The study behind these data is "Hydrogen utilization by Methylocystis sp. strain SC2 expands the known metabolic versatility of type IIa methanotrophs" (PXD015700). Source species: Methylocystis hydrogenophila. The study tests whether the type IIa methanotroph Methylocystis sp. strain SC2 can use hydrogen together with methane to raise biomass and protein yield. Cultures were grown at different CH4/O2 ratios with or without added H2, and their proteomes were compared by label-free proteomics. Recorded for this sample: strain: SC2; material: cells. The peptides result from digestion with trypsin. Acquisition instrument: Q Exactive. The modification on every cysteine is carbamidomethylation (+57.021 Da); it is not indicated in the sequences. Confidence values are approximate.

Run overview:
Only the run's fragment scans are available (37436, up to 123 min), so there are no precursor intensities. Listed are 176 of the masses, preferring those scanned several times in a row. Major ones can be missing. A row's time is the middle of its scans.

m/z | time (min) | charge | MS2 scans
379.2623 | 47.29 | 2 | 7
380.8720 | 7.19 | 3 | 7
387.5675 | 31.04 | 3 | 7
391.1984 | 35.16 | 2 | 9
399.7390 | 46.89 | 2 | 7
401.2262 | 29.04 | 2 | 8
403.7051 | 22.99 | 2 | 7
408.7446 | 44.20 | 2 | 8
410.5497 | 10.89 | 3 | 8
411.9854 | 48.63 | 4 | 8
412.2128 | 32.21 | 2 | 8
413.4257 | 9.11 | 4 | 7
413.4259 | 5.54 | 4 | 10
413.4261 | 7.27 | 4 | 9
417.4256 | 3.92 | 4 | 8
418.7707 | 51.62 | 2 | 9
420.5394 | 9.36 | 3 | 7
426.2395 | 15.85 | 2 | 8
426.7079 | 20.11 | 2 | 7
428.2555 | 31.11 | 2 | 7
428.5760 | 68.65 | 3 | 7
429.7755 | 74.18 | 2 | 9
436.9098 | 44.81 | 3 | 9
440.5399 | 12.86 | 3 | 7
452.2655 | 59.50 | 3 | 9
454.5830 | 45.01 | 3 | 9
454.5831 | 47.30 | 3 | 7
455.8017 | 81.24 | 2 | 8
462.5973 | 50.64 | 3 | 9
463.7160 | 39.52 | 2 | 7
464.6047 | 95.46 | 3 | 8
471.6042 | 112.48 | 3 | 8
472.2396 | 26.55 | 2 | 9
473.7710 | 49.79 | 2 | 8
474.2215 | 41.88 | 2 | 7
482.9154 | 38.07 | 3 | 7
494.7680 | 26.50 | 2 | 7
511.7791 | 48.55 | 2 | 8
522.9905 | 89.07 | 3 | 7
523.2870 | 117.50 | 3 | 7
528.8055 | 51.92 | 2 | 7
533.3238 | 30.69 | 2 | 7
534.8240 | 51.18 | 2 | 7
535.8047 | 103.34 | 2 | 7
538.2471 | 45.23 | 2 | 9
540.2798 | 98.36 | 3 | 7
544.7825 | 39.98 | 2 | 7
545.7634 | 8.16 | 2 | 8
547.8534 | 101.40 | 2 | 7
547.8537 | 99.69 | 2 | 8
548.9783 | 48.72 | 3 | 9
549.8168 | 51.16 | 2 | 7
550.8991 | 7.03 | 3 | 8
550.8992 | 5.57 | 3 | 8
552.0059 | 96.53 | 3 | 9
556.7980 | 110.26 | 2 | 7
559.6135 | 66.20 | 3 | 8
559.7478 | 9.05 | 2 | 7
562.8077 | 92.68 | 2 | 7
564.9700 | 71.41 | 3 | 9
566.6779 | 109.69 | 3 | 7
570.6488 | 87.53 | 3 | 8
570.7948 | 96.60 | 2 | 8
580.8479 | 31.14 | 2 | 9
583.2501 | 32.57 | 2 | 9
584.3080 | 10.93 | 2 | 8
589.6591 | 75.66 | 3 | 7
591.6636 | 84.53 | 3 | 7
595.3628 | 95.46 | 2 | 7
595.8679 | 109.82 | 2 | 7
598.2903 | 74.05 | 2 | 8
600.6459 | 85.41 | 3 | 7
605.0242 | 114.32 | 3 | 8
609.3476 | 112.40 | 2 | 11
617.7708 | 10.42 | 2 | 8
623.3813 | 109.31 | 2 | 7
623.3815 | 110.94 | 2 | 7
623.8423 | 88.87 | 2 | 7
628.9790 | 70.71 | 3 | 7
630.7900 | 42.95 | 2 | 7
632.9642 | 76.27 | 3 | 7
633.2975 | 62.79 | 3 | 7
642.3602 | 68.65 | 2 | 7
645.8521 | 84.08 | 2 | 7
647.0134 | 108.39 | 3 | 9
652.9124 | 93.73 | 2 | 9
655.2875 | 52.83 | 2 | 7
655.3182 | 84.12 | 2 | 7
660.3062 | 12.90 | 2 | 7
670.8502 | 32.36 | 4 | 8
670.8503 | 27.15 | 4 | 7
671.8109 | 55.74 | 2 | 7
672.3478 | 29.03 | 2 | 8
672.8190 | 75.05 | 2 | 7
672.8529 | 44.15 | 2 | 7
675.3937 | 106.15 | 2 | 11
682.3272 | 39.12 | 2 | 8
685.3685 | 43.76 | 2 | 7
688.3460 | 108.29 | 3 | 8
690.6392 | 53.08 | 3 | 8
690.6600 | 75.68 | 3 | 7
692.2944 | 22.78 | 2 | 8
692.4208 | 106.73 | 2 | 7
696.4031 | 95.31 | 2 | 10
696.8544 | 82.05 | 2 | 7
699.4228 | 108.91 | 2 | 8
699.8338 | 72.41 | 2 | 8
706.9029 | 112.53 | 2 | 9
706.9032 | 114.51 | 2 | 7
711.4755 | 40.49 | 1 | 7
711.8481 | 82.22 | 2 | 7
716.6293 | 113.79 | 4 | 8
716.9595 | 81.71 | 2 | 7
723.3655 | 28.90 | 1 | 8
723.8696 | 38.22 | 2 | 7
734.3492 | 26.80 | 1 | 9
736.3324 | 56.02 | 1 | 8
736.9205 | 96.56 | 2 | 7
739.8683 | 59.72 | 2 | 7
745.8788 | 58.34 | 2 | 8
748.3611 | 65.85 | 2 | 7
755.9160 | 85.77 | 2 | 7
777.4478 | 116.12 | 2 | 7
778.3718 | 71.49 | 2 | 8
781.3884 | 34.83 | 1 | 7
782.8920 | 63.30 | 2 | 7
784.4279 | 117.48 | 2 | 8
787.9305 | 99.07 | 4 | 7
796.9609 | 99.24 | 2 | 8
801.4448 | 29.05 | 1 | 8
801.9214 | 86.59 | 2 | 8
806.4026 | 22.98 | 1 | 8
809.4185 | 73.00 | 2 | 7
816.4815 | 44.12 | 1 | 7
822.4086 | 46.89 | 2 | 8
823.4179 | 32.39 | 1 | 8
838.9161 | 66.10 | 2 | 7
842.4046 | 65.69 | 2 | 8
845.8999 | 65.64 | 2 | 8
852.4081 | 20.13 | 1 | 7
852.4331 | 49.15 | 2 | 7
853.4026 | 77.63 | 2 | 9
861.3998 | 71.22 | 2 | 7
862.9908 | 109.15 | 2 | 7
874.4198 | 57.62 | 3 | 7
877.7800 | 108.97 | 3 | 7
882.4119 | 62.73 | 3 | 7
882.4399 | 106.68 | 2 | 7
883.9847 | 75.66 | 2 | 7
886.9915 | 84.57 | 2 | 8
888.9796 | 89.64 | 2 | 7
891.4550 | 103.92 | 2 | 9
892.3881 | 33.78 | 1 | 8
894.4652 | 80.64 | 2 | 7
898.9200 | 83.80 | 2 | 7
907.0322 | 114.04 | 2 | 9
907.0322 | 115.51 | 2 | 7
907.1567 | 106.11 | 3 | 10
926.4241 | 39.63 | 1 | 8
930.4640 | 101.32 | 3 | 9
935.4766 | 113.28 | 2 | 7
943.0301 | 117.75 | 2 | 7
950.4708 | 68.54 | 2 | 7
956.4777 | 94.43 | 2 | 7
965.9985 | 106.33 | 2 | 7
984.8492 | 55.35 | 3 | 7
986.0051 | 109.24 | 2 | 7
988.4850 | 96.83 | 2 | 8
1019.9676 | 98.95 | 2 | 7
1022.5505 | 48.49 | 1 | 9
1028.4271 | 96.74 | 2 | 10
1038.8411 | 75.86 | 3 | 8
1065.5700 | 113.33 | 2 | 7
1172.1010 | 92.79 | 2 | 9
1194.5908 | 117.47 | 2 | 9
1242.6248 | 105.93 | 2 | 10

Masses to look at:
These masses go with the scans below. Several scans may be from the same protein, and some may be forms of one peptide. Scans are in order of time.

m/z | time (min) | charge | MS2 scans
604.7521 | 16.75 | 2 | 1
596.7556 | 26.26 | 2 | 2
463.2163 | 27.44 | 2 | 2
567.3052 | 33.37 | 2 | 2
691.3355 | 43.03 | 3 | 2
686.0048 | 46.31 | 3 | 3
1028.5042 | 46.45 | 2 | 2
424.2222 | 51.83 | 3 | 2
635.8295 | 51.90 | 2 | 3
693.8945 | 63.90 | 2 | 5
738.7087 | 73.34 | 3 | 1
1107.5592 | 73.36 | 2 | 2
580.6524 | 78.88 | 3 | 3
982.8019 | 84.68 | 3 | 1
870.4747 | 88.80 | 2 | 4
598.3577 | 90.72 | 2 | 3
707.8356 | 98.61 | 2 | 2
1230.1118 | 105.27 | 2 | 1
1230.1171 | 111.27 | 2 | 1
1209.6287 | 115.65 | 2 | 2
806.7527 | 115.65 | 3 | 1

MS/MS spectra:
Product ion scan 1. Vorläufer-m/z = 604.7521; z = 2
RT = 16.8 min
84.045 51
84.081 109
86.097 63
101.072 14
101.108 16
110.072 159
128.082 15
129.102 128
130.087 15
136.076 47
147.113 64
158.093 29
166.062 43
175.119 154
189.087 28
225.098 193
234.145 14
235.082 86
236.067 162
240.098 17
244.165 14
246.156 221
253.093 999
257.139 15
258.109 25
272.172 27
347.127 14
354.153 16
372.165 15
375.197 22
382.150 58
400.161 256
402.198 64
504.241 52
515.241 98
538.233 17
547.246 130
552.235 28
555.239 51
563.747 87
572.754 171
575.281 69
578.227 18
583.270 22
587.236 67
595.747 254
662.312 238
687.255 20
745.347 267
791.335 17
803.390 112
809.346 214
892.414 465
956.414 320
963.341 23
Interpreted peaks: 175.119 = y1 +R, 246.156 = y2 +A, 375.197 = y3 +E, 504.241 = y4 +E, 575.281 = y5 +A, 662.312 = y6 +S, 809.346 = y7 +M[Oxidation], 956.414 = y8 +F, 253.093 = b2 +DH, 400.161 = b3 +F, 158.093 = y1-NH3, 745.347 = y7-CH4SO, 791.335 = y7-H2O, 892.414 = y8-CH4SO, 538.233 = y9-H2O++, 235.082 = b2-H2O, 382.150 = b3-H2O, 687.255 = b6-H2O, 225.098 = a2, 372.165 = a3, 572.754 = parent-CH4SO++, 595.747 = parent-H2O++, 84.045 = immonium E-H2O, 110.072 = immonium H
Shortlist:
1. DHFM[Oxidation]SAEEAR	confident, 99%

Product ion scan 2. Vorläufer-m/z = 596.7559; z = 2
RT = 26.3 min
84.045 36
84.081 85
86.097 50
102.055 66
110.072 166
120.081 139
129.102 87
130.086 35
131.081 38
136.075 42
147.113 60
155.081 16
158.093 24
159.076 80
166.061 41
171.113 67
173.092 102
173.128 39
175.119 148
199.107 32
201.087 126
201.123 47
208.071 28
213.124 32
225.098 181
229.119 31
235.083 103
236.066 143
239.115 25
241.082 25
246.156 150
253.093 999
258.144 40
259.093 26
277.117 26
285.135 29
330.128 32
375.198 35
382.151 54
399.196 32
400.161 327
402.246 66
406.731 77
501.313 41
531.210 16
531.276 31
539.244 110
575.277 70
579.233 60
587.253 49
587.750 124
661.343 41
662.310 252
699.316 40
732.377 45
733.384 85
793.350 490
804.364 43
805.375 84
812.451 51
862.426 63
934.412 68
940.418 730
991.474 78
Against scan 1, this peptide measures about 15.99 Da lighter. Shared peaks include scan 1's b2, b3, y1, y2, y3, y5 and y6. Moved by the same mass: that scan's y7 to 793.350, y8 to 940.418.
Interpreted peaks: 175.119 = y1 +R, 246.156 = y2 +A, 375.198 = y3 +E, 575.277 = y5 +AE, 662.310 = y6 +S, 793.350 = y7 +M, 940.418 = y8 +F, 539.244 = y9++ +H, 253.093 = b2 +DH, 400.161 = b3 +F, 158.093 = y1-NH3, 235.083 = b2-H2O, 382.151 = b3-H2O, 225.098 = a2, 587.750 = parent-H2O++, 131.081 = int. SA-CO, 159.076 = int. SA, 173.092 = int. AE-CO, 201.087 = int. AE, 241.082 = int. EE-H2O, 259.093 = int. EE, 285.135 = int. HF, 330.128 = int. AEE, 84.045 = immonium E-H2O, 102.055 = immonium E, 110.072 = immonium H, 120.081 = immonium F
Shortlist:
1. DHFMSAEEAR	confident, 99%

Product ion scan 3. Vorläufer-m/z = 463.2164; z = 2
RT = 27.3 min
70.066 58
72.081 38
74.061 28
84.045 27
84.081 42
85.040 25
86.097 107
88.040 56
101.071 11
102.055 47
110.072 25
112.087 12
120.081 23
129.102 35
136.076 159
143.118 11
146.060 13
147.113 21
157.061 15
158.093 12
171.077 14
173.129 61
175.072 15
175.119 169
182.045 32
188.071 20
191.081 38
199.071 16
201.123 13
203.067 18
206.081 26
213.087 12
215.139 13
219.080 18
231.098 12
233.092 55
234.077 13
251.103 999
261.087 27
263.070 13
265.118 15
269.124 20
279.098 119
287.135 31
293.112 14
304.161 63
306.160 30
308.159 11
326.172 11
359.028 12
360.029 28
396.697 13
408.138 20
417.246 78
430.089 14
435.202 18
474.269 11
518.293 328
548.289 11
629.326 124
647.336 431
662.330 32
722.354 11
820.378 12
Interpreted peaks: 175.119 = y1 +R, 304.161 = y2 +E, 417.246 = y3 +I, 518.293 = y4 +T, 647.336 = y5 +E, 279.098 = b2 +DY, 408.138 = b3 +E, 158.093 = y1-NH3, 287.135 = y2-NH3, 629.326 = y5-H2O, 396.697 = y6-H2O++, 261.087 = b2-H2O, 88.040 = a1, 251.103 = a2, 213.087 = int. ET-H2O, 215.139 = int. TI, 231.098 = int. ET, 265.118 = int. YE-CO, 293.112 = int. YE, 74.061 = immonium T, 84.045 = immonium E-H2O, 86.097 = immonium L/I, 102.055 = immonium E, 112.087 = immonium R-NH3, 136.076 = immonium Y
Shortlist:
1. DYETIER	confident, 99%

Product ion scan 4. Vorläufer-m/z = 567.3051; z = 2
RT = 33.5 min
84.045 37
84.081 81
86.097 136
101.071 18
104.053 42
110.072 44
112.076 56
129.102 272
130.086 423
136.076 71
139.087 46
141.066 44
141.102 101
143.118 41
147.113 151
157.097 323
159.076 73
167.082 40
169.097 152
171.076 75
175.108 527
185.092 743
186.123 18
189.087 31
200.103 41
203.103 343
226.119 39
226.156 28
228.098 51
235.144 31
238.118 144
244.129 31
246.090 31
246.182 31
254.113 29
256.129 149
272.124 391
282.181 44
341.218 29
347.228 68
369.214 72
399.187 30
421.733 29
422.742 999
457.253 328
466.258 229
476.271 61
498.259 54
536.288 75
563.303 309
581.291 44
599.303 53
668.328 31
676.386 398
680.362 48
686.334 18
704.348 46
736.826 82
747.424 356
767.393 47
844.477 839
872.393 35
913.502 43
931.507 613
Interpreted peaks: 147.113 = y1 +K, 246.182 = y2 +V, 347.228 = y3 +T, 476.271 = y4 +E, 563.303 = y5 +S, 676.386 = y6 +L, 747.424 = y7 +A, 844.477 = y8 +P, 422.742 = y8++, 931.507 = y9 +S, 466.258 = y9++, 203.103 = b2 +TT, 129.102 = y1-H2O, 130.086 = y1-NH3, 913.502 = y9-H2O, 457.253 = y9-H2O++, 185.092 = b2-H2O, 272.124 = b3-H2O, 175.108 = a2, 141.102 = int. PA-CO, 169.097 = int. PA, 171.076 = int. TS-H2O, 189.087 = int. TS, 238.118 = int. SPA-H2O, 256.129 = int. SPA, 282.181 = int. PAL, 369.214 = int. SPAL, 498.259 = int. PALSE, 599.303 = int. PALSET, 84.045 = immonium E-H2O, 84.081 = immonium K-NH3, 86.097 = immonium L/I
Shortlist:
1. TTSPALSETVK	confident, 99%

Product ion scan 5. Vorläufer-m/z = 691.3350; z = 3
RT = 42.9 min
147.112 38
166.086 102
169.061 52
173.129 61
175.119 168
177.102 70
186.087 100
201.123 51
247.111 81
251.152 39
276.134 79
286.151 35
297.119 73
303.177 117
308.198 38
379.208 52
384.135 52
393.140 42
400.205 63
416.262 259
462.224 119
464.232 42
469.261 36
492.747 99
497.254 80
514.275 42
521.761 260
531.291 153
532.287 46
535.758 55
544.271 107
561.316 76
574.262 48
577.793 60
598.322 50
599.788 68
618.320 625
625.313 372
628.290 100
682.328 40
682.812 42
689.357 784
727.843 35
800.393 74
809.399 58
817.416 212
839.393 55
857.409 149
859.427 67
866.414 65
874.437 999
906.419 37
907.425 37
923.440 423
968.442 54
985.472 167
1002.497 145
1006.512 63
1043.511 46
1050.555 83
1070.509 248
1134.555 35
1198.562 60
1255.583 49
Interpreted peaks: 175.119 = y1 +R, 303.177 = y2 +Q, 416.262 = y3 +I, 531.291 = y4 +D, 618.320 = y5 +S, 689.357 = y6 +A, 817.416 = y7 +Q, 874.437 = y8 +G, 1002.497 = y9 +Q, 247.111 = b2 +VM[Oxidation], 497.254 = b4 +LH, 625.313 = b5 +Q, 809.399 = b7 +PS, 866.414 = b8 +G, 923.440 = b9 +G, 462.224 = b9++, 1070.509 = b10 +F, 535.758 = b10++, 1198.562 = b11 +Q, 599.788 = b11++, 1255.583 = b12 +G, 727.843 = b14++ +QA, 286.151 = y2-NH3, 800.393 = y7-NH3, 400.205 = y7-H2O++, 857.409 = y8-NH3, 985.472 = y9-NH3, 492.747 = y9-H2O++, 561.316 = b5-CH4SO, 906.419 = b9-NH3, 1006.512 = b10-CH4SO, 469.261 = a4, 186.087 = int. QG, 251.152 = int. LH, 276.134 = int. FQ, 379.208 = int. LHQ, 574.262 = int. PSGGFQ, 907.425 = b9-NH3 13C
Shortlist:
1. VM[Oxidation]LHQPSGGFQGQASDIQR	confident, 99%

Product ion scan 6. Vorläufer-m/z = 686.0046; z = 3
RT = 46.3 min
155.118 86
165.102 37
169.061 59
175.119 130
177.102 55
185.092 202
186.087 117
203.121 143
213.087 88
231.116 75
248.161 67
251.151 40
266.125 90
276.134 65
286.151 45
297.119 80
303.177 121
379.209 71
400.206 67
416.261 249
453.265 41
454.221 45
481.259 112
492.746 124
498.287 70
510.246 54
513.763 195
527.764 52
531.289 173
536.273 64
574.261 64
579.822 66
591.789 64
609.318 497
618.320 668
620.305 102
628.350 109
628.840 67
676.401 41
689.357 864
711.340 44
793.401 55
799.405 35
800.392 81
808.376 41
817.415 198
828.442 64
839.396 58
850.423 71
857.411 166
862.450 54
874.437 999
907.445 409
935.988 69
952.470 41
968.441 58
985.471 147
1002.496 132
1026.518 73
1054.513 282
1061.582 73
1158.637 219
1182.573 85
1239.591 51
Relative to scan 5, this peptide measures about 15.99 Da lighter. The peaks in common include scan 5's y2, y3, y4, y5, y6, y7, y8 and y9. Moved by the same mass: scan 5's b2 to 231.116, b4 to 481.259, b5 to 609.318, b7 to 793.401, b8 to 850.423.
Interpreted peaks: 175.119 = y1 +R, 303.177 = y2 +Q, 416.261 = y3 +I, 531.289 = y4 +D, 618.320 = y5 +S, 689.357 = y6 +A, 817.415 = y7 +Q, 874.437 = y8 +G, 1002.496 = y9 +Q, 231.116 = b2 +VM, 481.259 = b4 +LH, 609.318 = b5 +Q, 793.401 = b7 +PS, 850.423 = b8 +G, 907.445 = b9 +G, 454.221 = b9++, 1054.513 = b10 +F, 527.764 = b10++, 1182.573 = b11 +Q, 591.789 = b11++, 1239.591 = b12 +G, 620.305 = b12++, 286.151 = y2-NH3, 799.405 = y7-H2O, 800.392 = y7-NH3, 400.206 = y7-H2O++, 857.411 = y8-NH3, 985.471 = y9-NH3, 492.746 = y9-H2O++, 711.340 = b14-NH3++, 203.121 = a2, 453.265 = a4, 1026.518 = a10, 185.092 = int. PS, 186.087 = int. QG, 251.151 = int. LH, 266.125 = int. HQ, 276.134 = int. FQ, 379.209 = int. LHQ, 510.246 = int. MLHQ, 574.261 = int. PSGGFQ
Shortlist:
1. VMLHQPSGGFQGQASDIQR	confident, 99%

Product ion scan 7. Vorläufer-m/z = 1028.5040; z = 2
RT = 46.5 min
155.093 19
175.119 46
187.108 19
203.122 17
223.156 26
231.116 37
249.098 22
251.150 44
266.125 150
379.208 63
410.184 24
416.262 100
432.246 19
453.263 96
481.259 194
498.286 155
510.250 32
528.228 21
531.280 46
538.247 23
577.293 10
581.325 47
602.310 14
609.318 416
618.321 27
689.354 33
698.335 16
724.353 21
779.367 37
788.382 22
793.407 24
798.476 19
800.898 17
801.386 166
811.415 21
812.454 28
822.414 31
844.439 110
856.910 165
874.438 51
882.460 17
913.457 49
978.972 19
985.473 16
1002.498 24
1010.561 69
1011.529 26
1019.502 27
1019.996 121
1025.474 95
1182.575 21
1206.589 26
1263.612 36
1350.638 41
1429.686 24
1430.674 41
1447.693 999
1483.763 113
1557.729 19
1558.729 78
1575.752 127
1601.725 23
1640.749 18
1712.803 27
Same neutral mass as scan 6, in a different charge state and at about the same time. Shared peaks include scan 6's b7, b11, y1, y3, y5, y6, y8 and y9.
Interpreted peaks: 175.119 = y1 +R, 416.262 = y3 +IQ, 618.321 = y5 +SD, 689.354 = y6 +A, 874.438 = y8 +GQ, 1002.498 = y9 +Q, 1206.589 = y11 +GF, 1263.612 = y12 +G, 1350.638 = y13 +S, 1447.693 = y14 +P, 724.353 = y14++, 1575.752 = y15 +Q, 788.382 = y15++, 1712.803 = y16 +H, 856.910 = y16++, 913.457 = y17++ +L, 978.972 = y18++ +M, 231.116 = b2 +VM, 481.259 = b4 +LH, 609.318 = b5 +Q, 793.407 = b7 +PS, 1182.575 = b11, 1640.749 = b16, 985.473 = y9-NH3, 1429.686 = y14-H2O, 1430.674 = y14-NH3, 1557.729 = y15-H2O, 1558.729 = y15-NH3, 779.367 = y15-H2O++, 203.122 = a2, 453.263 = a4, 581.325 = a5, 1019.502 = parent-H2O++, 1019.996 = parent-NH3++, 223.156 = int. LH-CO, 251.150 = int. LH, 266.125 = int. HQ, 379.208 = int. LHQ, 510.250 = int. MLHQ
Shortlist:
1. VMLHQPSGGFQGQASDIQR	confident, 99%

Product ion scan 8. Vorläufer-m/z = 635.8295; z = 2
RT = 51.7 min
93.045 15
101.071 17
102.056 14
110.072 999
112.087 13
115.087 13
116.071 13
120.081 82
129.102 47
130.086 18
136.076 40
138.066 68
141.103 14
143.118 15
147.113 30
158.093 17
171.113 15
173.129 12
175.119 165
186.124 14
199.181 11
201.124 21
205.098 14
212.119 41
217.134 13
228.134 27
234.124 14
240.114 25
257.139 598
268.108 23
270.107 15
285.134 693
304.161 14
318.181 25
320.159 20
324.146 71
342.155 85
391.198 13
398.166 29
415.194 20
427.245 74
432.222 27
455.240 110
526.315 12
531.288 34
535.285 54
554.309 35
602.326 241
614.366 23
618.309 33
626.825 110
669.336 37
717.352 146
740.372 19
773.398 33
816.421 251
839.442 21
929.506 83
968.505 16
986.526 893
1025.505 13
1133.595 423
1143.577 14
Interpreted peaks: 175.119 = y1 +R, 304.161 = y2 +E, 432.222 = y3 +Q, 531.288 = y4 +V, 602.326 = y5 +A, 717.352 = y6 +D, 816.421 = y7 +V, 929.506 = y8 +I, 986.526 = y9 +G, 1133.595 = y10 +F, 285.134 = b2 +HF, 342.155 = b3 +G, 455.240 = b4 +I, 554.309 = b5 +V, 669.336 = b6 +D, 740.372 = b7 +A, 839.442 = b8 +V, 158.093 = y1-NH3, 415.194 = y3-NH3, 324.146 = b3-H2O, 257.139 = a2, 427.245 = a4, 526.315 = a5, 626.825 = parent-H2O++, 143.118 = int. GI-CO, 171.113 = int. GI, 205.098 = int. FG, 228.134 = int. VQ, 318.181 = int. FGI, 101.071 = immonium Q, 102.056 = immonium E, 110.072 = immonium H, 112.087 = immonium R-NH3, 120.081 = immonium F
Shortlist:
1. HFGIVDAVQER	confident, 99%

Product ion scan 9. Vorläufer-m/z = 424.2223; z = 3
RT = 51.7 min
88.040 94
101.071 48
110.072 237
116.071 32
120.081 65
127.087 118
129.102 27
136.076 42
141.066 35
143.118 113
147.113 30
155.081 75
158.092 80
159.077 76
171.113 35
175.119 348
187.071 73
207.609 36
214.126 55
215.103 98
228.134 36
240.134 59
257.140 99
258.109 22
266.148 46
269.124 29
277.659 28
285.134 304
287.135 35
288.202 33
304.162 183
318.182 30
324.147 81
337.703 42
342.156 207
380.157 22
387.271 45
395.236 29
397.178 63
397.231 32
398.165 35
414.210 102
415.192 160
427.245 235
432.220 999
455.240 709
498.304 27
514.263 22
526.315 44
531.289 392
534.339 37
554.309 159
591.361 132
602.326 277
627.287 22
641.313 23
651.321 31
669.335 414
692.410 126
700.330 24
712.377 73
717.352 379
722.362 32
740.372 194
The same neutral mass as scan 8, in a different charge state and at about the same time. Recurring here: scan 8's b6, b7, y1, y2, y3, y4, y5 and y6.
Interpreted peaks: 175.119 = y1 +R, 304.162 = y2 +E, 432.220 = y3 +Q, 531.289 = y4 +V, 266.148 = y4++, 602.326 = y5 +A, 717.352 = y6 +D, 285.134 = b2 +HF, 342.156 = b3 +G, 455.240 = b4 +I, 554.309 = b5 +V, 277.659 = b5++, 669.335 = b6 +D, 740.372 = b7 +A, 158.092 = y1-NH3, 287.135 = y2-NH3, 414.210 = y3-H2O, 415.192 = y3-NH3, 207.609 = y3-H2O++, 514.263 = y4-NH3, 700.330 = y6-NH3, 324.147 = b3-H2O, 651.321 = b6-H2O, 722.362 = b7-H2O, 257.140 = a2, 427.245 = a4, 526.315 = a5, 712.377 = a7, 143.118 = int. GI-CO, 159.077 = int. DA-CO, 171.113 = int. GI, 187.071 = int. DA, 215.103 = int. VD, 228.134 = int. VQ, 258.109 = int. QE, 318.182 = int. FGI, 88.040 = immonium D, 101.071 = immonium Q, 110.072 = immonium H, 120.081 = immonium F
Shortlist:
1. HFGIVDAVQER	confident, 99%

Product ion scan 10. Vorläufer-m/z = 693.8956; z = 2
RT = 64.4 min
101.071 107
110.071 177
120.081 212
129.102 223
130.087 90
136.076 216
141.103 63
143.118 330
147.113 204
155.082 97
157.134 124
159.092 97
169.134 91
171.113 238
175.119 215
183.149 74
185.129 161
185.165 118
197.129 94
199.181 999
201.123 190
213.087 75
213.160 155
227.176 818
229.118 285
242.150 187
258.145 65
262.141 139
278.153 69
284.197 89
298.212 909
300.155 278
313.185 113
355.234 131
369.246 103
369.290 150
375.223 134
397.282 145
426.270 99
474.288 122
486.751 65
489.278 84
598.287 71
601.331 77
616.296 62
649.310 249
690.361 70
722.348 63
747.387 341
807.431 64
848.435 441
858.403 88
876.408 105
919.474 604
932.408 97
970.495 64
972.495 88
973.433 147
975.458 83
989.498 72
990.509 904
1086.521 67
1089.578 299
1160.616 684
Interpreted peaks: 147.113 = y1 +K, 262.141 = y2 +D, 375.223 = y3 +I, 474.288 = y4 +V, 690.361 = y6 +TD, 747.387 = y7 +G, 848.435 = y8 +T, 919.474 = y9 +A, 990.509 = y10 +A, 1089.578 = y11 +V, 1160.616 = y12 +A, 227.176 = b2 +LI, 298.212 = b3 +A, 397.282 = b4 +V, 129.102 = y1-H2O, 130.087 = y1-NH3, 972.495 = y10-H2O, 486.751 = y10-H2O++, 199.181 = a2, 143.118 = int. AV-CO, 157.134 = int. IA-CO, 171.113 = int. AV, 185.129 = int. IA, 185.165 = int. VI-CO, 201.123 = int. ID-CO, 213.160 = int. VI, 229.118 = int. ID, 242.150 = int. AVA, 284.197 = int. IAV, 313.185 = int. AVAA, 355.234 = int. IAVA
Shortlist:
1. LIAVAATGTDVIDK	confident, 99%

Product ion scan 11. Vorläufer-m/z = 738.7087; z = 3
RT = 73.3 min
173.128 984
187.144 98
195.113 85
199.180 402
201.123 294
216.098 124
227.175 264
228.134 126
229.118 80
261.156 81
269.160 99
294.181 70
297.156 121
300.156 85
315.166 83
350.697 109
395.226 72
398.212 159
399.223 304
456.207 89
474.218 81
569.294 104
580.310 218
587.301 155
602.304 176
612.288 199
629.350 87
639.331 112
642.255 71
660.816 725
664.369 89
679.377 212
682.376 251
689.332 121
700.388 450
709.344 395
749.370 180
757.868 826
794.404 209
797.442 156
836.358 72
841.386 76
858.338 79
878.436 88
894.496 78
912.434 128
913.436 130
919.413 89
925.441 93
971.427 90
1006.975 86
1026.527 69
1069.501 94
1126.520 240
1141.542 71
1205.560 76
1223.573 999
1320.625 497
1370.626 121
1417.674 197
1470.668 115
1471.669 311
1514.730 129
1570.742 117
Interpreted peaks: 294.181 = y2 +FK, 395.226 = y3 +T, 580.310 = y5 +GQ, 679.377 = y6 +V, 794.404 = y7 +D, 925.441 = y8 +M, 1069.501 = y10 +GS, 1126.520 = y11 +G, 1223.573 = y12 +P, 612.288 = y12++, 1320.625 = y13 +P, 660.816 = y13++, 1417.674 = y14 +P, 709.344 = y14++, 1514.730 = y15 +P, 757.868 = y15++, 227.175 = b2 +IL, 629.350 = b6, 700.388 = b7 +A, 797.442 = b8 +P, 894.496 = b9 +P, 1205.560 = y12-H2O, 682.376 = b7-H2O, 199.180 = a2, 173.128 = int. LS-CO, 195.113 = int. PP, 201.123 = int. LS, 229.118 = int. VE, 300.156 = int. VEA
Shortlist:
1. ILSSVEAPPPPGGSMDVGQTFK	confident, 99%

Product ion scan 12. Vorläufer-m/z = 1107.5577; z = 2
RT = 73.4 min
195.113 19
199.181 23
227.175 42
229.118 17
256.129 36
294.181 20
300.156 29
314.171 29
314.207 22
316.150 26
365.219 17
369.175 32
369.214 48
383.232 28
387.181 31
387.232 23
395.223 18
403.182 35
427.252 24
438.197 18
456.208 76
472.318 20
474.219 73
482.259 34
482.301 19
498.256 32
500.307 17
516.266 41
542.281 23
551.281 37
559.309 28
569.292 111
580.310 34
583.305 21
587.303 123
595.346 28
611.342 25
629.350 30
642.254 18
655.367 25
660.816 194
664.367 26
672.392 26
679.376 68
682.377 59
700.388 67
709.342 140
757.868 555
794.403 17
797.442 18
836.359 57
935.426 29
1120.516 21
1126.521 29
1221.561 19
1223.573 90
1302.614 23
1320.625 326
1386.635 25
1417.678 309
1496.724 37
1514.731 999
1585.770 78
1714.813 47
The same neutral mass as scan 11, in a different charge state and at about the same time. The peaks in common include that scan's y11, y12, y13, y13++, y14, y14++, y15 and y15++.
Interpreted peaks: 294.181 = y2 +FK, 580.310 = y5 +GQT, 679.376 = y6 +V, 794.403 = y7 +D, 1126.521 = y11, 1223.573 = y12 +P, 1320.625 = y13 +P, 660.816 = y13++, 1417.678 = y14 +P, 709.342 = y14++, 1514.731 = y15 +P, 757.868 = y15++, 1585.770 = y16 +A, 1714.813 = y17 +E, 227.175 = b2 +IL, 314.207 = b3 +S, 500.307 = b5 +SV, 629.350 = b6 +E, 700.388 = b7 +A, 797.442 = b8 +P, 1302.614 = y13-H2O, 1496.724 = y15-H2O, 383.232 = b4-H2O, 482.301 = b5-H2O, 611.342 = b6-H2O, 682.377 = b7-H2O, 199.181 = a2, 672.392 = a7, 195.113 = int. PP, 229.118 = int. VE, 300.156 = int. VEA, 316.150 = int. SVE, 403.182 = int. SSVE
Shortlist:
1. ILSSVEAPPPPGGSMDVGQTFK	confident, 99%

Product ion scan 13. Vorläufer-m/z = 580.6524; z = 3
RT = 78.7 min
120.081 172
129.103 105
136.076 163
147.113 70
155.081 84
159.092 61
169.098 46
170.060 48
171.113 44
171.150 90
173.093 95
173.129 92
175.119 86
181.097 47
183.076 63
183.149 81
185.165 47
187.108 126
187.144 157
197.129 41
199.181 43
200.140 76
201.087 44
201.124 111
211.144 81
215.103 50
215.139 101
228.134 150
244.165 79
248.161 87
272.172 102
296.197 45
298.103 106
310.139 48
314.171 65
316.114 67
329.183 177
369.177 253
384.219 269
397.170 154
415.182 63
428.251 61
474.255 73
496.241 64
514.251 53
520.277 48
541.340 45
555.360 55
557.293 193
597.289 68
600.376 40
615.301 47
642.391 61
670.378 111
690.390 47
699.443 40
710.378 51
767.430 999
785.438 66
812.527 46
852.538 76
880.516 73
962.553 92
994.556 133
Interpreted peaks: 147.113 = y1 +K, 248.161 = y2 +T, 474.255 = y4 +PE, 785.438 = y7 +PLT, 201.087 = b2 +EA, 316.114 = b3 +D, 415.182 = b4 +V, 514.251 = b5 +V, 615.301 = b6 +T, 129.103 = y1-H2O, 557.293 = y5-H2O, 670.378 = y6-H2O, 767.430 = y7-H2O, 384.219 = y7-H2O++, 880.516 = y8-H2O, 994.556 = y9-H2O, 183.076 = b2-H2O, 298.103 = b3-H2O, 397.170 = b4-H2O, 496.241 = b5-H2O, 597.289 = b6-H2O, 710.378 = b7-H2O, 173.093 = a2, 173.129 = int. VT-CO, 183.149 = int. LP-CO, 187.108 = int. DV-CO, 187.144 = int. TL-CO, 197.129 = int. TL-H2O, 200.140 = int. LN-CO, 201.124 = int. VT, 211.144 = int. LP, 215.103 = int. DV, 215.139 = int. TL, 228.134 = int. LN, 314.171 = int. DVV, 329.183 = int. TLN, 428.251 = int. VTLN
Shortlist:
1. EADVVTLNLPLTPETK	confident, 99%

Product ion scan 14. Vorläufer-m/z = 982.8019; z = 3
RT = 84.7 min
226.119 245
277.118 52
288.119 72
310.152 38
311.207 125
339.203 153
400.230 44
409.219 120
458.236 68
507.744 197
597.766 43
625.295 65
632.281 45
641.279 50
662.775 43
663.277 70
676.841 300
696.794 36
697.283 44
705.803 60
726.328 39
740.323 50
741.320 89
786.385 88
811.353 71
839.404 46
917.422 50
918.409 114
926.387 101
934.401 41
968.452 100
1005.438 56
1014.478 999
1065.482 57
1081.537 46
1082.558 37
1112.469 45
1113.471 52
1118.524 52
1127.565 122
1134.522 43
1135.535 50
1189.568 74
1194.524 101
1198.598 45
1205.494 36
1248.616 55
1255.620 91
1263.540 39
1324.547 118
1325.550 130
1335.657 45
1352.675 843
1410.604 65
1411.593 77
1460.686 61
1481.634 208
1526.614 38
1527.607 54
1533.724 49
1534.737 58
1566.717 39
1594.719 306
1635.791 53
Interpreted peaks: 400.230 = y3 +PQR, 786.385 = y7, 917.422 = y8 +M, 1014.478 = y9 +P, 507.744 = y9++, 1127.565 = y10 +L, 1198.598 = y11 +A, 1255.620 = y12 +G, 1352.675 = y13 +P, 676.841 = y13++, 918.409 = b8, 1065.482 = b9 +F, 1194.524 = b10 +E, 597.766 = b10++, 641.279 = b11++ +S, 1410.604 = b12 +E, 705.803 = b12++, 1481.634 = b13 +A, 741.320 = b13++, 1594.719 = b14 +L, 1335.657 = y13-NH3, 1263.540 = b11-H2O, 632.281 = b11-H2O++, 696.794 = b12-H2O++, 697.283 = b12-NH3++, 1566.717 = a14, 226.119 = int. PQ, 277.118 = int. EF, 288.119 = int. SEA, 339.203 = int. ALPG
Shortlist:
1. YLHGFGNEFESEALPGALPMGQNSPQR	confident, 99%

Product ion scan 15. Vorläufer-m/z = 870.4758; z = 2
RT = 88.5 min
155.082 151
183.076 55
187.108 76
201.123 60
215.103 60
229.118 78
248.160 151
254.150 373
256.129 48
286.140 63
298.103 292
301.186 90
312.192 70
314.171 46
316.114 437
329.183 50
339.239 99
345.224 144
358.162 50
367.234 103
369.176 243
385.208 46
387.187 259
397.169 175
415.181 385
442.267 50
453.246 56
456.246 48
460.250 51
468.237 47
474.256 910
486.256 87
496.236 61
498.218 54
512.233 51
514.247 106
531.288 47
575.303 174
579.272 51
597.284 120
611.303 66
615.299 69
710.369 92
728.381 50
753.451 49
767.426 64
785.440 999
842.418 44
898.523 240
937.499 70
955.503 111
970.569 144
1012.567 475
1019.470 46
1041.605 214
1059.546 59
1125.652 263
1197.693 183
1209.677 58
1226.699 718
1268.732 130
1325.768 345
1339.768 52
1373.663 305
Same neutral mass as scan 13, in a different charge state, but 10 min later. Shared peaks include that scan's b3, b4, b5, b6, y2, y4 and y7.
Interpreted peaks: 248.160 = y2 +TK, 474.256 = y4 +PE, 575.303 = y5 +T, 785.440 = y7 +PL, 898.523 = y8 +L, 1012.567 = y9 +N, 1125.652 = y10 +L, 1226.699 = y11 +T, 1325.768 = y12 +V, 316.114 = b3 +EAD, 415.181 = b4 +V, 514.247 = b5 +V, 615.299 = b6 +T, 728.381 = b7 +L, 842.418 = b8 +N, 955.503 = b9 +L, 456.246 = y4-H2O, 767.426 = y7-H2O, 1209.677 = y11-NH3, 183.076 = b2-H2O, 298.103 = b3-H2O, 397.169 = b4-H2O, 496.236 = b5-H2O, 597.284 = b6-H2O, 710.369 = b7-H2O, 937.499 = b9-H2O, 387.187 = a4, 486.256 = a5, 187.108 = int. DV-CO, 201.123 = int. VT, 215.103 = int. DV, 286.140 = int. ADV, 312.192 = int. PLT, 314.171 = int. DVV, 329.183 = int. TLN, 385.208 = int. ADVV, 442.267 = int. TLNL
Shortlist:
1. EADVVTLNLPLTPETK	confident, 99%

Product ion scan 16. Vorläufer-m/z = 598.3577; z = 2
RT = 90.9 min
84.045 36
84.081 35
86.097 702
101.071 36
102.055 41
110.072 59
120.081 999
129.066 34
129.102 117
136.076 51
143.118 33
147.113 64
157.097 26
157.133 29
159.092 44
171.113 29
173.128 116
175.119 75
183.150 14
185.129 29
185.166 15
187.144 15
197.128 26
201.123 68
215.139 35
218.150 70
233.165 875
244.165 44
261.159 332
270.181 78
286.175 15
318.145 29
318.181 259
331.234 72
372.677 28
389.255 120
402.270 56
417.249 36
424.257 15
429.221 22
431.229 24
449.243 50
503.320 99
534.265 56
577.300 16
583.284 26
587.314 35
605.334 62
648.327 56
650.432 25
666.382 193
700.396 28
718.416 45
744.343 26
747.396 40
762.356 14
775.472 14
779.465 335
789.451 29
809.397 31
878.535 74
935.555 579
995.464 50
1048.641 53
Interpreted peaks: 147.113 = y1 +K, 218.150 = y2 +A, 331.234 = y3 +I, 402.270 = y4 +A, 503.320 = y5 +T, 666.382 = y6 +Y, 779.465 = y7 +L, 878.535 = y8 +V, 935.555 = y9 +G, 1048.641 = y10 +L, 261.159 = b2 +FL, 318.181 = b3 +G, 417.249 = b4 +V, 129.102 = y1-H2O, 201.123 = y2-NH3, 233.165 = a2, 389.255 = a4, 143.118 = int. LG-CO, 157.097 = int. GV, 157.133 = int. AI-CO, 171.113 = int. LG, 185.129 = int. AI, 270.181 = int. LGV, 286.175 = int. TAI, 84.081 = immonium K-NH3, 86.097 = immonium L/I, 120.081 = immonium F, 136.076 = immonium Y
Shortlist:
1. FLGVLYTAIAK	confident, 99%

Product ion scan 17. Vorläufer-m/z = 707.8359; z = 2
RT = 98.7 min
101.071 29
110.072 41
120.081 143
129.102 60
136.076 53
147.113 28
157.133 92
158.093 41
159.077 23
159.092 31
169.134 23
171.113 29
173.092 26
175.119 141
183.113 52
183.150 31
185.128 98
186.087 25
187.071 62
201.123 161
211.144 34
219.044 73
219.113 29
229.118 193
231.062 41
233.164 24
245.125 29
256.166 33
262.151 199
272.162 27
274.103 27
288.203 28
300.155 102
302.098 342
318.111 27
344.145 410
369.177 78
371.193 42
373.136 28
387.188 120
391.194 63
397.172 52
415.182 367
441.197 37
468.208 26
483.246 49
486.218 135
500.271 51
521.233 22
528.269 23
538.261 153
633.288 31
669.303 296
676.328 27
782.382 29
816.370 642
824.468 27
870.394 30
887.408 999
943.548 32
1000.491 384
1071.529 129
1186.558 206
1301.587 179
Interpreted peaks: 175.119 = y1 +R, 262.151 = y2 +S, 391.194 = y3 +E, 538.261 = y4 +F, 669.303 = y5 +M, 816.370 = y6 +F, 887.408 = y7 +A, 1000.491 = y8 +L, 1071.529 = y9 +A, 1186.558 = y10 +D, 1301.587 = y11 +D, 229.118 = b2 +ID, 344.145 = b3 +D, 415.182 = b4 +A, 528.269 = b5 +L, 158.093 = y1-NH3, 245.125 = y2-NH3, 521.233 = y4-NH3, 397.172 = b4-H2O, 201.123 = a2, 387.188 = a4, 500.271 = a5, 157.133 = int. AL-CO, 159.077 = int. DA-CO, 185.128 = int. AL, 187.071 = int. DA, 219.113 = int. AF, 231.062 = int. DD, 256.166 = int. ALA, 300.155 = int. DAL, 302.098 = int. DDA, 371.193 = int. DALA, 120.081 = immonium F
Shortlist:
1. IDDALAFMFESR	confident, 99%

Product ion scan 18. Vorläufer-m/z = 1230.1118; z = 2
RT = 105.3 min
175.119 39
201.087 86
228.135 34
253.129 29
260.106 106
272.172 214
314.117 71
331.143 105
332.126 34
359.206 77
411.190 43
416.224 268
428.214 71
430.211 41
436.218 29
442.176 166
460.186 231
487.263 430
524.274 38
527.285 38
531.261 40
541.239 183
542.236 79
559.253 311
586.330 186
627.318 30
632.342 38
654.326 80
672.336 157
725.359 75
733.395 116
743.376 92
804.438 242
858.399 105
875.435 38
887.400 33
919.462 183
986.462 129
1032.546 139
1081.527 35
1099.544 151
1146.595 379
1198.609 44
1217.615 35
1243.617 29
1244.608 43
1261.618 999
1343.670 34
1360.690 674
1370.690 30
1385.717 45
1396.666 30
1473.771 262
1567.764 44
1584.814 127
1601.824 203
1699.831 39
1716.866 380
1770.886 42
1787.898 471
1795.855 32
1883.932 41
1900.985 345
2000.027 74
Interpreted peaks: 175.119 = y1 +R, 272.172 = y2 +P, 359.206 = y3 +S, 416.224 = y4 +G, 487.263 = y5 +A, 586.330 = y6 +V, 733.395 = y7 +F, 804.438 = y8 +A, 919.462 = y9 +D, 1032.546 = y10 +I, 1146.595 = y11 +N, 1261.618 = y12 +D, 1360.690 = y13 +V, 1473.771 = y14 +L, 1601.824 = y15 +Q, 1716.866 = y16 +D, 1787.898 = y17 +A, 1900.985 = y18 +L, 2000.027 = y19 +V, 201.087 = b2 +EA, 332.126 = b3 +M, 460.186 = b4 +Q, 559.253 = b5 +V, 672.336 = b6 +L, 743.376 = b7 +A, 858.399 = b8 +D, 986.462 = b9 +Q, 1099.544 = b10 +L, 1198.609 = b11 +V, 1243.617 = y12-H2O, 1343.670 = y13-NH3, 1584.814 = y15-NH3, 1699.831 = y16-NH3, 1770.886 = y17-NH3, 1883.932 = y18-NH3, 314.117 = b3-H2O, 442.176 = b4-H2O, 541.239 = b5-H2O, 542.236 = b5-NH3, 654.326 = b6-H2O, 725.359 = b7-H2O, 1081.527 = b10-H2O, 531.261 = a5, 228.135 = int. QV, 260.106 = int. MQ, 331.143 = int. AMQ, 428.214 = int. LADQ, 430.211 = int. AMQV
Shortlist:
1. EAMQVLADQLVDNIDAFVAGSPR	confident, 99%

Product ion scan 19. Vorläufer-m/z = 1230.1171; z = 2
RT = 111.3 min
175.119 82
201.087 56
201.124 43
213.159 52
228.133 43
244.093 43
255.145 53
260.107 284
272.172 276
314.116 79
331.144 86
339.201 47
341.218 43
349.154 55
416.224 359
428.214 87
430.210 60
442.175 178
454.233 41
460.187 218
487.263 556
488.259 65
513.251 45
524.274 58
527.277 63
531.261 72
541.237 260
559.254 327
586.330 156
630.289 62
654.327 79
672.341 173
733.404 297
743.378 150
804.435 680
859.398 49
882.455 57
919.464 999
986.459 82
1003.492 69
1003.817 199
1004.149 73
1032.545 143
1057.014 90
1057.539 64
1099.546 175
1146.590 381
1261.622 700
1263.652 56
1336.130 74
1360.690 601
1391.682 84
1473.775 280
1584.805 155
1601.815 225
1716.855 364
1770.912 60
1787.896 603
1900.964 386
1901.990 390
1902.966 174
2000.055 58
The same precursor as scan 18, but 6 min later. Shared peaks include scan 18's y12, y13, y14, y15, y16, y17, y18 and y19.
Interpreted peaks: 175.119 = y1 +R, 272.172 = y2 +P, 416.224 = y4 +GS, 487.263 = y5 +A, 586.330 = y6 +V, 733.404 = y7 +F, 804.435 = y8 +A, 919.464 = y9 +D, 1032.545 = y10 +I, 1146.590 = y11 +N, 1261.622 = y12 +D, 1360.690 = y13 +V, 1473.775 = y14 +L, 1601.815 = y15 +Q, 1716.855 = y16 +D, 1787.896 = y17 +A, 1900.964 = y18 +L, 2000.055 = y19 +V, 201.087 = b2 +EA, 460.187 = b4 +MQ, 559.254 = b5 +V, 672.341 = b6 +L, 743.378 = b7 +A, 986.459 = b9 +DQ, 1099.546 = b10 +L, 255.145 = y2-NH3, 1584.805 = y15-NH3, 314.116 = b3-H2O, 442.175 = b4-H2O, 541.237 = b5-H2O, 654.327 = b6-H2O, 531.261 = a5, 213.159 = int. VL, 228.133 = int. QV, 244.093 = int. DQ, 260.107 = int. MQ, 331.144 = int. AMQ, 341.218 = int. QVL, 428.214 = int. LADQ, 430.210 = int. AMQV
Shortlist:
1. EAMQVLADQLVDNIDAFVAGSPR	confident, 99%

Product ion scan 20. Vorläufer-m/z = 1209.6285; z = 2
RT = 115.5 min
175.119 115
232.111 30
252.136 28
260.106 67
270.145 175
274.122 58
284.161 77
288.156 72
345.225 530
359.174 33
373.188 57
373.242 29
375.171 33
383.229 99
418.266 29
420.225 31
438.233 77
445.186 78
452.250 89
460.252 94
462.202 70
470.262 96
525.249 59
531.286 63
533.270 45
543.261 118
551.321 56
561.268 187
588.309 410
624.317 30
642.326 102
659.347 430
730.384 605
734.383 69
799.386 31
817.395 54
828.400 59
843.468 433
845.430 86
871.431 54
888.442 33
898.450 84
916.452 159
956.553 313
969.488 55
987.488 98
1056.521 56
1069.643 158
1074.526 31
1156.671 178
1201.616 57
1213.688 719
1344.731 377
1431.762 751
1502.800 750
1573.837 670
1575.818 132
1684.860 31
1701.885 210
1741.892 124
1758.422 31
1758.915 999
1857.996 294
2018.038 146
Interpreted peaks: 175.119 = y1 +R, 345.225 = y3 +GL, 460.252 = y4 +D, 531.286 = y5 +A, 588.309 = y6 +G, 659.347 = y7 +A, 730.384 = y8 +A, 843.468 = y9 +L, 956.553 = y10 +L, 1069.643 = y11 +L, 1156.671 = y12 +S, 1213.688 = y13 +G, 1344.731 = y14 +M, 1431.762 = y15 +S, 1502.800 = y16 +A, 1573.837 = y17 +A, 1701.885 = y18 +Q, 1758.915 = y19 +G, 1857.996 = y20 +V, 288.156 = b3 +VST, 561.268 = b5 +LC, 916.452 = b9, 987.488 = b10 +A, 1074.526 = b11 +S, 1684.860 = y18-NH3, 270.145 = b3-H2O, 383.229 = b4-H2O, 543.261 = b5-H2O, 642.326 = b6-H2O, 898.450 = b9-H2O, 969.488 = b10-H2O, 1056.521 = b11-H2O, 1741.892 = b18-H2O, 232.111 = int. CV-CO, 260.106 = int. CV, 274.122 = int. LC, 373.188 = int. LCV, 375.171 = int. TLC, 445.186 = int. CVGQ, 462.202 = int. STLC
Shortlist:
1. VSTLCVGQAASMGSLLLAAGADGLR	confident, 99%

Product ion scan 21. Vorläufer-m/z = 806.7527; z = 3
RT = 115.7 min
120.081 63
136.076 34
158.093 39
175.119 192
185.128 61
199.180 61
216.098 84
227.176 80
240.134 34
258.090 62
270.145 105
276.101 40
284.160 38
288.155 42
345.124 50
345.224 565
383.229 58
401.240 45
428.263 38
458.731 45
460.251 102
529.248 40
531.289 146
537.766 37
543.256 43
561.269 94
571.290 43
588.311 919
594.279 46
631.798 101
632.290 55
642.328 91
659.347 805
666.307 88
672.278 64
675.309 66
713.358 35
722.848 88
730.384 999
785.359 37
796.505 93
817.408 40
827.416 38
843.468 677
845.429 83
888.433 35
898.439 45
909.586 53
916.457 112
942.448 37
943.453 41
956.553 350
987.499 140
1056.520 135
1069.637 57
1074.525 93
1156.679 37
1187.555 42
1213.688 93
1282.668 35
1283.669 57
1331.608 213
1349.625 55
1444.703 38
Same neutral mass as scan 20, at another charge and at about the same time. Shared peaks include scan 20's y6, y7, y8, y9, y10, y11, y12 and y13.
Interpreted peaks: 175.119 = y1 +R, 345.224 = y3 +GL, 460.251 = y4 +D, 531.289 = y5 +A, 588.311 = y6 +G, 659.347 = y7 +A, 730.384 = y8 +A, 843.468 = y9 +L, 956.553 = y10 +L, 1069.637 = y11 +L, 1156.679 = y12 +S, 1213.688 = y13 +G, 288.155 = b3 +VST, 401.240 = b4 +L, 561.269 = b5 +C, 916.457 = b9, 987.499 = b10 +A, 1074.525 = b11 +S, 1349.625 = b14 +MGS, 158.093 = y1-NH3, 713.358 = y8-NH3, 270.145 = b3-H2O, 383.229 = b4-H2O, 543.256 = b5-H2O, 642.328 = b6-H2O, 827.416 = b8-H2O, 898.439 = b9-H2O, 1056.520 = b11-H2O, 1187.555 = b12-H2O, 1331.608 = b14-H2O, 1444.703 = b15-H2O, 185.128 = int. LA, 199.180 = int. LL-CO, 227.176 = int. LL, 258.090 = int. SMG-H2O, 276.101 = int. SMG
Shortlist:
1. VSTLCVGQAASMGSLLLAAGADGLR	confident, 99%

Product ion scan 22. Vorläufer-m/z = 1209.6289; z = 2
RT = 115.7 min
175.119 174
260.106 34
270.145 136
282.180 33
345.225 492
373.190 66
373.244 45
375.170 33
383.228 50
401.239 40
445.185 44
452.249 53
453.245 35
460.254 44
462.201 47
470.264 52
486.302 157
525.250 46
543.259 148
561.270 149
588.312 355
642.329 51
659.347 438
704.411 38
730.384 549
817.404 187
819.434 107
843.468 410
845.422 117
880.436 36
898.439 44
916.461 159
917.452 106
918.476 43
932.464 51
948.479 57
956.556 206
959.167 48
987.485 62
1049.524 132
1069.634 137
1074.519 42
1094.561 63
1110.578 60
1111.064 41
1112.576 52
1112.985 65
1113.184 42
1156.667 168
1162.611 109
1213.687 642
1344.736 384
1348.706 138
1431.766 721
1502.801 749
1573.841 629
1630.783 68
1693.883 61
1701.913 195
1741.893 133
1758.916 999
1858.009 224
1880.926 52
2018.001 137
Same precursor as scan 20 and at about the same time. The peaks in common include scan 20's y13, y14, y15, y16, y17, y18, y19 and y20.
Interpreted peaks: 175.119 = y1 +R, 345.225 = y3 +GL, 460.254 = y4 +D, 588.312 = y6 +GA, 659.347 = y7 +A, 730.384 = y8 +A, 843.468 = y9 +L, 956.556 = y10 +L, 1069.634 = y11 +L, 1156.667 = y12 +S, 1213.687 = y13 +G, 1344.736 = y14 +M, 1431.766 = y15 +S, 1502.801 = y16 +A, 1573.841 = y17 +A, 1701.913 = y18 +Q, 1758.916 = y19 +G, 1858.009 = y20 +V, 2018.001 = y21 +C, 401.239 = b4, 561.270 = b5 +C, 845.422 = b8 +VGQ, 916.461 = b9 +A, 987.485 = b10 +A, 1074.519 = b11 +S, 270.145 = b3-H2O, 383.228 = b4-H2O, 543.259 = b5-H2O, 642.329 = b6-H2O, 898.439 = b9-H2O, 1741.893 = b18-H2O, 373.244 = a4, 260.106 = int. CV, 373.190 = int. LCV, 375.170 = int. TLC, 445.185 = int. CVGQ, 462.201 = int. STLC
Shortlist:
1. VSTLCVGQAASMGSLLLAAGADGLR	confident, 99%

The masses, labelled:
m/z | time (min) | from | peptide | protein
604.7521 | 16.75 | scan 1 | DHFM[Oxidation]SAEEAR | clpP
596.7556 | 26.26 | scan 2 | DHFMSAEEAR | clpP
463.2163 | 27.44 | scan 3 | DYETIER | clpP
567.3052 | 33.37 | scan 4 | TTSPALSETVK | a variant or close relative of Energy transducer TonB (A0ABX6EIA4)
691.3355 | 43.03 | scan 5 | VM[Oxidation]LHQPSGGFQGQASDIQR | clpP
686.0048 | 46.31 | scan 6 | VMLHQPSGGFQGQASDIQR | clpP
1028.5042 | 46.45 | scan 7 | VMLHQPSGGFQGQASDIQR | clpP
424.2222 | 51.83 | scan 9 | HFGIVDAVQER | a variant or close relative of clpP
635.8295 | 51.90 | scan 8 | HFGIVDAVQER | a variant or close relative of clpP
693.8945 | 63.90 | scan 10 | LIAVAATGTDVIDK | D-2-hydroxyacid dehydrogenase (A0ABX6EJZ0)
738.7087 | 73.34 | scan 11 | ILSSVEAPPPPGGSMDVGQTFK | Energy transducer TonB (A0ABX6EIA4)
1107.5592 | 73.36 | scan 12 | ILSSVEAPPPPGGSMDVGQTFK | Energy transducer TonB (A0ABX6EIA4)
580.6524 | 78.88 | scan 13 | EADVVTLNLPLTPETK | D-2-hydroxyacid dehydrogenase (A0ABX6EJZ0)
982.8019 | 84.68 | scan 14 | YLHGFGNEFESEALPGALPMGQNSPQR | Homogentisate 1,2-dioxygenase (A0A3G8M687)
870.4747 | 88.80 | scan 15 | EADVVTLNLPLTPETK | D-2-hydroxyacid dehydrogenase (A0ABX6EJZ0)
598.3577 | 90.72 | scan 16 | FLGVLYTAIAK | Energy transducer TonB (A0ABX6EIA4)
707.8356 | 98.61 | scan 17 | IDDALAFMFESR | Homogentisate 1,2-dioxygenase (A0A3G8M687)
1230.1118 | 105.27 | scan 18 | EAMQVLADQLVDNIDAFVAGSPR | D-2-hydroxyacid dehydrogenase (A0ABX6EJZ0)
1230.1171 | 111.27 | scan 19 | EAMQVLADQLVDNIDAFVAGSPR | D-2-hydroxyacid dehydrogenase (A0ABX6EJZ0)
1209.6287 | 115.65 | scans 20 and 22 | VSTLCVGQAASMGSLLLAAGADGLR | clpP
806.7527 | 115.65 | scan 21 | VSTLCVGQAASMGSLLLAAGADGLR | clpP

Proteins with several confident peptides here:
- Scans 1, 2, 3, 5, 6, 7, 8, 9, 20, 21 and 22: 5 peptides of ATP-dependent Clp protease proteolytic subunit (clpP, A0ABX6EFE0, Methylocystis rosea) or of its close relatives.
- Scans 4, 11, 12 and 16: 3 peptides of Energy transducer TonB (F7D13_11010, A0ABX6EIA4, Methylocystis rosea) or of its close relatives.
- Scans 10, 13, 15, 18 and 19: 3 peptides of D-2-hydroxyacid dehydrogenase (F7D13_11770, A0ABX6EJZ0, Methylocystis rosea). These scans cover residues 67-80, 192-207 and 286-308 of its 313 residues.
- Scans 14 and 17: 2 peptides of Homogentisate 1,2-dioxygenase (EHO51_11135, A0A3G8M687, Methylocystis rosea). These scans cover residues 6-32 and 387-398 of its 433 residues.